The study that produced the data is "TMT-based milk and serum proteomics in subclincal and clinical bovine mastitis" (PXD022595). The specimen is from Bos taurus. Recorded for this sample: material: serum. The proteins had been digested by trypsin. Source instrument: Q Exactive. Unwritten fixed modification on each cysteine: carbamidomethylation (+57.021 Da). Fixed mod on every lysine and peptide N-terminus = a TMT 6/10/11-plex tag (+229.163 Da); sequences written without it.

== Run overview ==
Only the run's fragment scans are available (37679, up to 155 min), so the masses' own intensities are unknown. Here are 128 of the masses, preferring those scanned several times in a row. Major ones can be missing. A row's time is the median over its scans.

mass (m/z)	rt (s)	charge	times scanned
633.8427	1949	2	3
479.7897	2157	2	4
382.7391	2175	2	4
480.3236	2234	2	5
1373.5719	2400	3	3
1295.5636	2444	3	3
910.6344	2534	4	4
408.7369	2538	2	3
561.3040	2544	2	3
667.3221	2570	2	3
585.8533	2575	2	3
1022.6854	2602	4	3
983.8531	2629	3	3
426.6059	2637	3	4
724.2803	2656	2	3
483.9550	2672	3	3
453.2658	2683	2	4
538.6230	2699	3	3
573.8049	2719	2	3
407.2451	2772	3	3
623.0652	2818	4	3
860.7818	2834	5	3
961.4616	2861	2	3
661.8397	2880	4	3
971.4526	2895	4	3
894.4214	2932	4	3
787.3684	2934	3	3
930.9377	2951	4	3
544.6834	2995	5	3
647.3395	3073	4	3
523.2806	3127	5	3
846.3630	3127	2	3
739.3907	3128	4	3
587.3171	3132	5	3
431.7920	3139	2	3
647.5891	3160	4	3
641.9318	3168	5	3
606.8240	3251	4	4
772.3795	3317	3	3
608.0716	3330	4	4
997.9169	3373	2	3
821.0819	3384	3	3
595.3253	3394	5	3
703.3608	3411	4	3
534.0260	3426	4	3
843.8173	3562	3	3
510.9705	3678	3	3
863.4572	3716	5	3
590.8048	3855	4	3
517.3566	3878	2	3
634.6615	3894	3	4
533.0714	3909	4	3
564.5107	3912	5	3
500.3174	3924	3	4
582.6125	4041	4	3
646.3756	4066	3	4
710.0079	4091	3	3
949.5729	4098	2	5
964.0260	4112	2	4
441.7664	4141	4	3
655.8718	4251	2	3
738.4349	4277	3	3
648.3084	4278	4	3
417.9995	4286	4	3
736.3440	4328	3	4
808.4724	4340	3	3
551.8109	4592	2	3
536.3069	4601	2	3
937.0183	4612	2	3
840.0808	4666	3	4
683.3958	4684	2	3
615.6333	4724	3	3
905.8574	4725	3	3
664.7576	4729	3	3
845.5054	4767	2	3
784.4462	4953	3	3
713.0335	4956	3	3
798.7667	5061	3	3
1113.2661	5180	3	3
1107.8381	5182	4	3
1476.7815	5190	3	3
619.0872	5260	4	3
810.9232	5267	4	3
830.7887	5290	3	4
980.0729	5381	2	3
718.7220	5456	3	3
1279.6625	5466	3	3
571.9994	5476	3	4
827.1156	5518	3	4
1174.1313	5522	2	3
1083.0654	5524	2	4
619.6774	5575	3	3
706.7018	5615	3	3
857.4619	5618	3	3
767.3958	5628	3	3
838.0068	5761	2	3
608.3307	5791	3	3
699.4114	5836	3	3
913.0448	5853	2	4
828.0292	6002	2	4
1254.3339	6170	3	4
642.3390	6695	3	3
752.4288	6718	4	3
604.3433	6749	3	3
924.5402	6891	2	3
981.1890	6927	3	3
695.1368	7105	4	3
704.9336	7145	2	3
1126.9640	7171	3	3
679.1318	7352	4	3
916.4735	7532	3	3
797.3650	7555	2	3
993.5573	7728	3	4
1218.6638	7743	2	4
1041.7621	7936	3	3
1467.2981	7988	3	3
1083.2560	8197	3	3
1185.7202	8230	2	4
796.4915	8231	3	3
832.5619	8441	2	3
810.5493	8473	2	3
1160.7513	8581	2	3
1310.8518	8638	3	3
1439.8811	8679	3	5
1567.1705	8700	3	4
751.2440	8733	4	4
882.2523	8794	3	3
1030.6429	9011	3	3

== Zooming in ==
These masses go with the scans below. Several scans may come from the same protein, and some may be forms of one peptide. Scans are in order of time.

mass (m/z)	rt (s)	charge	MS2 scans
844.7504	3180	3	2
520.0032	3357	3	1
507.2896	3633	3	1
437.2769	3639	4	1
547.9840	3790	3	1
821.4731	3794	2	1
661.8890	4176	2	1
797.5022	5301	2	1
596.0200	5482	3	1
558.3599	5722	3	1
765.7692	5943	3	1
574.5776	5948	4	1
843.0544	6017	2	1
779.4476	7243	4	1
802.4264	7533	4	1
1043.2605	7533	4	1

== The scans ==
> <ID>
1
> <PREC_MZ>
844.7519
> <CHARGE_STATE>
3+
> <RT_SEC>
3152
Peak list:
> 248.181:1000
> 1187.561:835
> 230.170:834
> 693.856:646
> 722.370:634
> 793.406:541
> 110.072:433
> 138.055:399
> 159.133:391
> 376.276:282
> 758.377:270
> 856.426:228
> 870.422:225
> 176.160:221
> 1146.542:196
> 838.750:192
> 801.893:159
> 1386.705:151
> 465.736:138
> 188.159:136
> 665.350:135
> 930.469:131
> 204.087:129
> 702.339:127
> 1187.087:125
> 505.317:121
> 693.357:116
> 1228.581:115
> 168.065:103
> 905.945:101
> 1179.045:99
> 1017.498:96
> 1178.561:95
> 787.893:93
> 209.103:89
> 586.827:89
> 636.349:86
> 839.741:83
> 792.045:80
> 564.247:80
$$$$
First choice: TNPCLN[Deamidated]GGSCLQAEGHRLCR via the M+2 peak [35%]; or TNPCLNGGSCLQAEGHRLCR via the M+3 peak [25%]; or anything else [40%]
A deamidated peptide is hard to tell from a heavier isotope of the unmodified one.
What each peak is (best match):
ion	m/z
Imm-H	110.072
whole tag	230.170
b4	702.339
b6	930.469
b19++	1178.561

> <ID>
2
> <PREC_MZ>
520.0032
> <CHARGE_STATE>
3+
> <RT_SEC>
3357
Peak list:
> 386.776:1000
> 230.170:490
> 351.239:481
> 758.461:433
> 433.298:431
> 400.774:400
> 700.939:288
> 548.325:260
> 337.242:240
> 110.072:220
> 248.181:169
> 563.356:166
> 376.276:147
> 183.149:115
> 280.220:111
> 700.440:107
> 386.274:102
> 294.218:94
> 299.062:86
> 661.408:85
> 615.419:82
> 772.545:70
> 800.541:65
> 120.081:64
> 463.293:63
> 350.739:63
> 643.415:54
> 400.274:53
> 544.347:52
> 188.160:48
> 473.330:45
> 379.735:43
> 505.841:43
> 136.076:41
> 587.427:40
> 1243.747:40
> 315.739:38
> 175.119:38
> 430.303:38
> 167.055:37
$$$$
First choice: KNVPIDGK [99%]
What each peak is:
ion	m/z
whole tag	230.170
b1++	294.218
b2++	351.239
y1	376.276
y5++	379.735
b3++	400.774
y2	433.298
b5++	505.841
y3	548.325
b6++	563.356
b1	587.427
y4	661.408
y5	758.461
a3	772.545
b3	800.541

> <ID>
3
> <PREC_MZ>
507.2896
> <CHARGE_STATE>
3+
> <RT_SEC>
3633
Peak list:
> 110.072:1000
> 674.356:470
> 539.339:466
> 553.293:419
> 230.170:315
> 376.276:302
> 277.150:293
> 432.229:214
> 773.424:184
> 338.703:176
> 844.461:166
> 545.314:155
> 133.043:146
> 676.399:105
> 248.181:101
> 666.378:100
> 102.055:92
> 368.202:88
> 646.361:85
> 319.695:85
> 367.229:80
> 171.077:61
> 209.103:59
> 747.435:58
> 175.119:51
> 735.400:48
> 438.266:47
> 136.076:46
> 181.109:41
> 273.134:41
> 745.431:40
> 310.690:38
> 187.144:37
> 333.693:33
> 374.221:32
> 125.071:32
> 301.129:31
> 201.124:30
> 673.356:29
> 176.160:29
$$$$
First choice: SDLEVAHYK [99%]
What each peak is:
ion	m/z
Imm-E	102.055
Imm-H	110.072
Imm-Y	136.076
internal AH-CO	181.109
internal AH	209.103
whole tag	230.170
internal HY-CO	273.134
internal HY	301.129
y3++	338.703
y4++	374.221
y1	376.276
b2	432.229
y2	539.339
b3	545.314
a4	646.361
b4	674.356
y3	676.399
a5	745.431
y4	747.435
b5	773.424
b6	844.461

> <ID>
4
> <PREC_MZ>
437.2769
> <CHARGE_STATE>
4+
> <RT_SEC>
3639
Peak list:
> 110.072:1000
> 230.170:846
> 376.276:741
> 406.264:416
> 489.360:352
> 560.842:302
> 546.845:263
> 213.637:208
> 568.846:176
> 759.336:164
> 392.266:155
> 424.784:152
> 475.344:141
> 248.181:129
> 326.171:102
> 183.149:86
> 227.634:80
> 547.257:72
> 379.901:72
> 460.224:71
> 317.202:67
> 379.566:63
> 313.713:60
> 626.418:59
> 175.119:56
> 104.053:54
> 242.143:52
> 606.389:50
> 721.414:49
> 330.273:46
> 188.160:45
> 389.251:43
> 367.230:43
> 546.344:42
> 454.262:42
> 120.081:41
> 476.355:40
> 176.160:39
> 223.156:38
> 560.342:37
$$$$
First choice: TSTKPFHLK [90%]
What each peak is:
ion	m/z
Imm-H	110.072
Imm-F	120.081
whole tag	230.170
y3++	313.713
y1	376.276
y2	489.360
internal STK	546.344
b6++	560.842
y3	626.418

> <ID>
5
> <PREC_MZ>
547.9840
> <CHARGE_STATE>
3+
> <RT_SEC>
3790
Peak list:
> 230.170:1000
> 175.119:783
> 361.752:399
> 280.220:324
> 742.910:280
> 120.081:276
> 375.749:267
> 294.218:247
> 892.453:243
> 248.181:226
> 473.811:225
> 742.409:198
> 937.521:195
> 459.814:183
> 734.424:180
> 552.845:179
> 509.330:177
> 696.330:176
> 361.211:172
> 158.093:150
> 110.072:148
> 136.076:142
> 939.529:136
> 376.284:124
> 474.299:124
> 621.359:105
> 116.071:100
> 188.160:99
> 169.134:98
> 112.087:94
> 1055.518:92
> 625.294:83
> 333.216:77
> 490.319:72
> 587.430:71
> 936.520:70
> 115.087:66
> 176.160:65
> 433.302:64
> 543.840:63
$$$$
First choice: KYPVASFTDR [99%]
What each peak is:
ion	m/z
Imm-R-NH3	112.087
Imm-F	120.081
Imm-Y	136.076
y1-NH3	158.093
y1	175.119
whole tag	230.170
b1++	294.218
b2++	375.749
b4++	473.811
b5++	509.330
b6-H2O++	543.840
b6++	552.845
b1	587.430
y5	625.294
y6	696.330
y8	892.453
y9	1055.518

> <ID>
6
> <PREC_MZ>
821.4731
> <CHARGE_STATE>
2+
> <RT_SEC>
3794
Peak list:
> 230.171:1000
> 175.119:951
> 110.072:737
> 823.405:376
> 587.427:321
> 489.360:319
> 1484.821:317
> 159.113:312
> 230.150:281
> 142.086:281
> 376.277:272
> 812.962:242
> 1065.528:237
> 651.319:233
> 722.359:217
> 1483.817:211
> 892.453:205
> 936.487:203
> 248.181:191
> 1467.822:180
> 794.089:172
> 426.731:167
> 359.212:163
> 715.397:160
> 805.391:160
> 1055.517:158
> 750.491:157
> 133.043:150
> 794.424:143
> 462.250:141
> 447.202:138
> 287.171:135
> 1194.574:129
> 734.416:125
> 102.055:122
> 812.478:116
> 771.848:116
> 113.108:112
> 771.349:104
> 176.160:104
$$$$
The same neutral mass as scan 5, at another charge and at about the same time. Recurring here: scan 5's b1, y1, y8 and y9.
First choice: KYPVASFTDR [90%]
What each peak is:
ion	m/z
y1	175.119
whole tag	230.171
b1	587.427
b9++	734.416
b2	750.491
p-NH3++	812.962
y8	892.453
y9	1055.517
b9	1467.822

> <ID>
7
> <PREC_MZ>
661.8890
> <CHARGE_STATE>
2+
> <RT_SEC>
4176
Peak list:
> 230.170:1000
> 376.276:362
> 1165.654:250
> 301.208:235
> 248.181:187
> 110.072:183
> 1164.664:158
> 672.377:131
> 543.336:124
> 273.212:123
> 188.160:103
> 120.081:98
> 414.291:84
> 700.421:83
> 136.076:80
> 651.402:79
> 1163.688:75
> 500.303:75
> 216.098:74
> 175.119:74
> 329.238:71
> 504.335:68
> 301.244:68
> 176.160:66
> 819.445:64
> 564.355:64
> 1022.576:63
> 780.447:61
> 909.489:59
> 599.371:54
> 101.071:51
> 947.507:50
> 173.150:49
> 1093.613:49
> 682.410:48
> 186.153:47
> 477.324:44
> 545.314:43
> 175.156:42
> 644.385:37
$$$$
First choice: ALEEFQK [99%]
What each peak is:
ion	m/z
Imm-Q	101.071
Imm-F	120.081
whole tag	230.170
a1	273.212
b1	301.208
y1	376.276
b2	414.291
y2	504.335
b3	543.336
a4	644.385
y3	651.402
b4	672.377
y4	780.447
b5	819.445
y5	909.489
b6	947.507
y6	1022.576

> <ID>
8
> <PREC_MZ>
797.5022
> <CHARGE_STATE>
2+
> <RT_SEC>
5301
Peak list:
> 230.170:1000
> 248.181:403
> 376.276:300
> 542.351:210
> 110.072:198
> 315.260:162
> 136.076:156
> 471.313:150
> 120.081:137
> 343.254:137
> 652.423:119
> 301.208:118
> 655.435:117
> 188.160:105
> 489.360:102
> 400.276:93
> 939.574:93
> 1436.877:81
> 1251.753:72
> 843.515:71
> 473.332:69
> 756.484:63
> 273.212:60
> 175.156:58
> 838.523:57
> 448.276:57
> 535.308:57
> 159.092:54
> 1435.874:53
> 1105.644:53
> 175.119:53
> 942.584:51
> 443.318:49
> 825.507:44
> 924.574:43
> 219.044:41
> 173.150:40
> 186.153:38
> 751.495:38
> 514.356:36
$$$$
First choice: IGAAITSVYLK [99%]
What each peak is:
ion	m/z
Imm-Y	136.076
whole tag	230.170
a1	315.260
b1	343.254
y1	376.276
b2	400.276
a3	443.318
b3	471.313
y2	489.360
a4	514.356
b4	542.351
y3	652.423
b5	655.435
y4	751.495
b6	756.484
b7-H2O	825.507
y5	838.523
b7	843.515
b8-H2O	924.574
y6	939.574
b8	942.584
b9	1105.644
y10	1251.753

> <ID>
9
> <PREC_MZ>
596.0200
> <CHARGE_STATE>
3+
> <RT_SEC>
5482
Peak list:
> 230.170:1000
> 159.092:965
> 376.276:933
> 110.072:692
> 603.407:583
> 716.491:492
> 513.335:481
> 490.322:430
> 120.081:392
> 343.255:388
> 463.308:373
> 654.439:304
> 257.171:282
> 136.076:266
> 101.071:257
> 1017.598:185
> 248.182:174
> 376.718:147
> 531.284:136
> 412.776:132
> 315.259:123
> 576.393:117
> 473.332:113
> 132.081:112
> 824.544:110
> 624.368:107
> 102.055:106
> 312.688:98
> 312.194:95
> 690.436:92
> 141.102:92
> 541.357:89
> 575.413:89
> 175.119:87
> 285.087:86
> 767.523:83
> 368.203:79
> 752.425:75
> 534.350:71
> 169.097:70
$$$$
First choice: LFLLWDQQHK [99%]
What each peak is:
ion	m/z
Imm-Q	101.071
Imm-H	110.072
Imm-F	120.081
Imm-W	159.092
whole tag	230.170
y2++	257.171
y3-NH3++	312.688
a1	315.259
b1	343.255
y1	376.276
y4-NH3++	376.718
b2	490.322
y2	513.335
a3	575.413
b3	603.407
y3-NH3	624.368
b4	716.491
y4-NH3	752.425
b6	1017.598

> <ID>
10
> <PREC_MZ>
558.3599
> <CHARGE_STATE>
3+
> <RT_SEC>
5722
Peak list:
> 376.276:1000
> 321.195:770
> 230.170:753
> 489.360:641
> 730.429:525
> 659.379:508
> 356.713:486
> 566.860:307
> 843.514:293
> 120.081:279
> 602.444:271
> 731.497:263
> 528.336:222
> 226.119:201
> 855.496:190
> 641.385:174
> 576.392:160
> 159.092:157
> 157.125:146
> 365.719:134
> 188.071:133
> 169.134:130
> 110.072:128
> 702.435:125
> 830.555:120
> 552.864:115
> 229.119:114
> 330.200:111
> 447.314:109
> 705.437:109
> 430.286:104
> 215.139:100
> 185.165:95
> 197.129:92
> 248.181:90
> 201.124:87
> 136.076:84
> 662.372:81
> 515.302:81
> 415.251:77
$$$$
First choice: ALCRLVELLK [90%]
What each peak is:
ion	m/z
whole tag	230.170
b4-H2O++	356.713
b4++	365.719
y1	376.276
y2	489.360
y3	602.444
a4	702.435
b4	730.429
y4	731.497
y5	830.555
b5	843.514

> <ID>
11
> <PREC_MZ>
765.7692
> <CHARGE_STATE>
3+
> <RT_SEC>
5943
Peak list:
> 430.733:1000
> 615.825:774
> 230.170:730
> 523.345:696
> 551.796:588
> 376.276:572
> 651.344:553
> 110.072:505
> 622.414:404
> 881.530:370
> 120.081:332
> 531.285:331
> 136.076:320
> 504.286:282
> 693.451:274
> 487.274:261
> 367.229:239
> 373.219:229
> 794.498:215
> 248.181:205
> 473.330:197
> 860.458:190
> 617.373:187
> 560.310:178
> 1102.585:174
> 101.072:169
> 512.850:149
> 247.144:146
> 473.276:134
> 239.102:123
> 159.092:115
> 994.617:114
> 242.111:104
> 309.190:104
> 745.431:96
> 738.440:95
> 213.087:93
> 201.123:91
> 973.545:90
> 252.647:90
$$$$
First choice: HHLQDLEQALSTAVFK [99%]
What each peak is:
ion	m/z
Imm-Q	101.072
Imm-H	110.072
Imm-F	120.081
internal LS	201.123
whole tag	230.170
internal VF	247.144
b2++	252.647
b3++	309.190
b1	367.229
b4++	373.219
y1	376.276
b5++	430.733
b6++	487.274
b2	504.286
y2	523.345
b7++	551.796
y13+++	560.310
b8++	615.825
b3	617.373
y3	622.414
b9++	651.344
y4	693.451
b4	745.431
y5	794.498
b5	860.458
y6	881.530
b6	973.545
y7	994.617
b7	1102.585

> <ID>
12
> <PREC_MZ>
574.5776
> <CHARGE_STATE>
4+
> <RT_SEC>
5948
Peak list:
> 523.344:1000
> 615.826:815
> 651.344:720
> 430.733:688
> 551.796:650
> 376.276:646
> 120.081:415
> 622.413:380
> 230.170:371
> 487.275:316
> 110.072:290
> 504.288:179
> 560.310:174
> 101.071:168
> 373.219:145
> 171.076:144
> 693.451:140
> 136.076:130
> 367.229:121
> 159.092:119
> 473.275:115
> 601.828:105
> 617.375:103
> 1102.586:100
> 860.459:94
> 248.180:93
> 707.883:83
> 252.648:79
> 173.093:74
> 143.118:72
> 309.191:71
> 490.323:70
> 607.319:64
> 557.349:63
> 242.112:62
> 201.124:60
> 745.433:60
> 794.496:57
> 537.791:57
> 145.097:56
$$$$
The same neutral mass as scan 11, at another charge and at about the same time. Recurring here: that scan's b7++, b8++, b9++, y1, y2, y3, y4 and y5.
First choice: HHLQDLEQALSTAVFK [99%]
What each peak is:
ion	m/z
Imm-Q	101.071
Imm-H	110.072
Imm-F	120.081
internal TA-CO	145.097
internal TA	173.093
internal LS	201.124
whole tag	230.170
b2++	252.648
b3++	309.191
b1	367.229
b4++	373.219
y1	376.276
b5++	430.733
b6++	487.275
b2	504.288
y2	523.344
b7++	551.796
b8++	615.826
b3	617.375
y3	622.413
b9++	651.344
y4	693.451
b10++	707.883
b4	745.433
y5	794.496
b5	860.459
b7	1102.586

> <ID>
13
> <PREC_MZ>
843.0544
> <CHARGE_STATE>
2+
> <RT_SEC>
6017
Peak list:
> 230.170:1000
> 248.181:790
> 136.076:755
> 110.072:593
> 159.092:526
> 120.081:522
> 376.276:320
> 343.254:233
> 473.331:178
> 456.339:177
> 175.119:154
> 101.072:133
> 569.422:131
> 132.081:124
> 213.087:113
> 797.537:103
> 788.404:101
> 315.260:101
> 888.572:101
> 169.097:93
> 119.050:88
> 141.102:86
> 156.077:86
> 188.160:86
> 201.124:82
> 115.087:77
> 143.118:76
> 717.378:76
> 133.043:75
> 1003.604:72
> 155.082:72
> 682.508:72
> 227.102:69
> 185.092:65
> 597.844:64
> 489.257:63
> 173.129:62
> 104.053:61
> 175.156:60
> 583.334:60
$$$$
First choice: LILLN[Deamidated]AVALSAK [99%]
What each peak is:
ion	m/z
whole tag	230.170
a1	315.260
b1	343.254
y1	376.276
b2	456.339
b3	569.422
b4	682.508
b5	797.537
y7	888.572
y8	1003.604

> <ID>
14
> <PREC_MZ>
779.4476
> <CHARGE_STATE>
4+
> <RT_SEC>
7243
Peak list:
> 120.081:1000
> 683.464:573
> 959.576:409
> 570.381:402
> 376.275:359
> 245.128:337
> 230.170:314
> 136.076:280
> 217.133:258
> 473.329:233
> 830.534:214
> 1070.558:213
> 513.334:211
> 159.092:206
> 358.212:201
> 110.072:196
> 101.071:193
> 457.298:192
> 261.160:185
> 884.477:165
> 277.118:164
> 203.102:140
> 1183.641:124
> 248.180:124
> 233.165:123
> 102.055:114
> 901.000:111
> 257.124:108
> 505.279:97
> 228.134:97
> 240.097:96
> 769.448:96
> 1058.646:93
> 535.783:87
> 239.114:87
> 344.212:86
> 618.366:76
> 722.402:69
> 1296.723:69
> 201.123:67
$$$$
First choice: NLLLFEVQQPFLFLLWDQQHK [99%]
What each peak is:
ion	m/z
Imm-Q	101.071
Imm-E	102.055
Imm-H	110.072
Imm-F	120.081
Imm-W	159.092
internal PF-CO	217.133
internal VQ	228.134
whole tag	230.170
internal LF-CO	233.165
internal PF	245.128
internal QQ	257.124
internal LF	261.160
internal FE	277.118
b1	344.212
internal PFL	358.212
y1	376.275
b2	457.298
internal PFLF	505.279
y2	513.334
y6++	535.783
b3	570.381
internal PFLFL	618.366
b4	683.464
y9++	722.402
y4	769.448
b5	830.534
y5	884.477
y12++	901.000
b6	959.576
b7	1058.646
y6	1070.558
y7	1183.641
y8	1296.723

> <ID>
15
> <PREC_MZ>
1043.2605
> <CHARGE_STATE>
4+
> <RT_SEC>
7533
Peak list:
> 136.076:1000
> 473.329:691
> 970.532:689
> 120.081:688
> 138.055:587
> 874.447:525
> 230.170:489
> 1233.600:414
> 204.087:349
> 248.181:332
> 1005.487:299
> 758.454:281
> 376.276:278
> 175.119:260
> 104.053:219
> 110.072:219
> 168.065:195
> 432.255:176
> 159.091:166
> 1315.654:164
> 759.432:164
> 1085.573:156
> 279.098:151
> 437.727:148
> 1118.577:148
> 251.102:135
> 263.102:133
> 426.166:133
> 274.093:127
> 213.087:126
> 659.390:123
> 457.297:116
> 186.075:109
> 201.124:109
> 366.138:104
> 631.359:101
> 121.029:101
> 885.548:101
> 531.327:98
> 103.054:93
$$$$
First choice: VQSSQDMLDYFDFIYDVNLCGLTEDPDVQVSGIR via the M+2 peak [80%]; or VQSSQDMLDYFDFIYDVN[Deamidated]LCGLTEDPDVQVSGIR via the M+1 peak [10%]
A deamidated peptide is hard to tell from a heavier isotope of the unmodified one.
What each peak is (best match):
ion	m/z
Imm-M	104.053
Imm-F	120.081
Imm-Y	136.076
y1	175.119
internal DP	213.087
whole tag	230.170
internal DY-CO	251.102
internal FD	263.102
internal DY	279.098
internal DYF	426.166
y4	432.255
b2	457.297
y5	531.327
b4	631.359
y6	659.390
y7	758.454
b5	759.432
b6	874.447
y9	970.532
b7	1005.487
y10	1085.573
b8	1118.577
b9	1233.600
y12	1315.654

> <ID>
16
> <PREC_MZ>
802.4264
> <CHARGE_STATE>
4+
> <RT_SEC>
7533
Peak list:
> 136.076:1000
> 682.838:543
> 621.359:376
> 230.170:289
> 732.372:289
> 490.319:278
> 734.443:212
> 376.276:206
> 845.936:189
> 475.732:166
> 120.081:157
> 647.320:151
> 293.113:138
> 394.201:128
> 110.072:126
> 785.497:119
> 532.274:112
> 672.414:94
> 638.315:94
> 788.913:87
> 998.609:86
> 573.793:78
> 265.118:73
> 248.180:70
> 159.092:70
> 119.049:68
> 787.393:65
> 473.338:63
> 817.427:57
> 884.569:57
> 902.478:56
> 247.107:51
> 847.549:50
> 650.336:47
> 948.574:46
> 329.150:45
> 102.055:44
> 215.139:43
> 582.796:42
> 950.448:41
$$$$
First choice: DFGTHYITEAVLGGIYEYTLIMNK [99%]
What each peak is:
ion	m/z
Imm-E	102.055
Imm-H	110.072
Imm-F	120.081
Imm-Y	136.076
internal IT	215.139
whole tag	230.170
internal YT-H2O	247.107
internal YT	265.118
internal YE	293.113
y1	376.276
b5++	394.201
b6++	475.732
y2	490.319
b7++	532.274
b8-H2O++	573.793
b8++	582.796
y3	621.359
b9-H2O++	638.315
b9++	647.320
b4	650.336
b10++	682.838
b11++	732.372
y4	734.443
b5	787.393
b12++	788.913
b13++	817.427
b14++	845.936
b15++	902.478
y6	948.574

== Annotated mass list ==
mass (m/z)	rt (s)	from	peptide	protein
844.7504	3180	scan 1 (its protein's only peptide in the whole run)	TNPCLN[Deamidated]GGSCLQAEGHRLCR via the M+2 peak (only a guess)	F12, if the peptide is right (rests on one peptide)
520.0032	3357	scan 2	KNVPIDGK	C8B
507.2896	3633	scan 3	SDLEVAHYK	C8B
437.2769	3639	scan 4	TSTKPFHLK	Factor XIIa inhibitor (P50448)
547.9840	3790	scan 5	KYPVASFTDR	Factor XIIa inhibitor (P50448)
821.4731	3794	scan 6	KYPVASFTDR	Factor XIIa inhibitor (P50448)
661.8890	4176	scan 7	ALEEFQK	C8B
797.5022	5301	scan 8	IGAAITSVYLK	C8B
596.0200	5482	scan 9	LFLLWDQQHK	Factor XIIa inhibitor (P50448)
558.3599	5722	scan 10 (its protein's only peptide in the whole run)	ALCRLVELLK	WASHC4 (rests on one peptide)
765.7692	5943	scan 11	HHLQDLEQALSTAVFK	Factor XIIa inhibitor (P50448)
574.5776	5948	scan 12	HHLQDLEQALSTAVFK	Factor XIIa inhibitor (P50448)
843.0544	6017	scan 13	LILLN[Deamidated]AVALSAK	Factor XIIa inhibitor (P50448)
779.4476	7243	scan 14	NLLLFEVQQPFLFLLWDQQHK	Factor XIIa inhibitor (P50448)
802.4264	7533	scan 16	DFGTHYITEAVLGGIYEYTLIMNK	C8B
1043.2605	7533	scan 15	VQSSQDMLDYFDFIYDVNLCGLTEDPDVQVSGIR via the M+2 peak (uncertain)	Factor XIIa inhibitor (P50448)

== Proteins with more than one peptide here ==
- Scans 2, 3, 7, 8 and 16: 5 peptides of Complement component C8 beta chain (C8B, A0AAA9TJ14). These scans cover residues 297-305, 339-362, 385-395, 492-498 and 540-547 of its 590 residues.
- Scans 4, 5, 6, 9, 11, 12, 13, 14 and 15: 7 peptides of Factor XIIa inhibitor (P50448). These scans cover residues 261-272, 282-290, 303-312, 339-354, 377-410 and 435-455 of its 468 residues.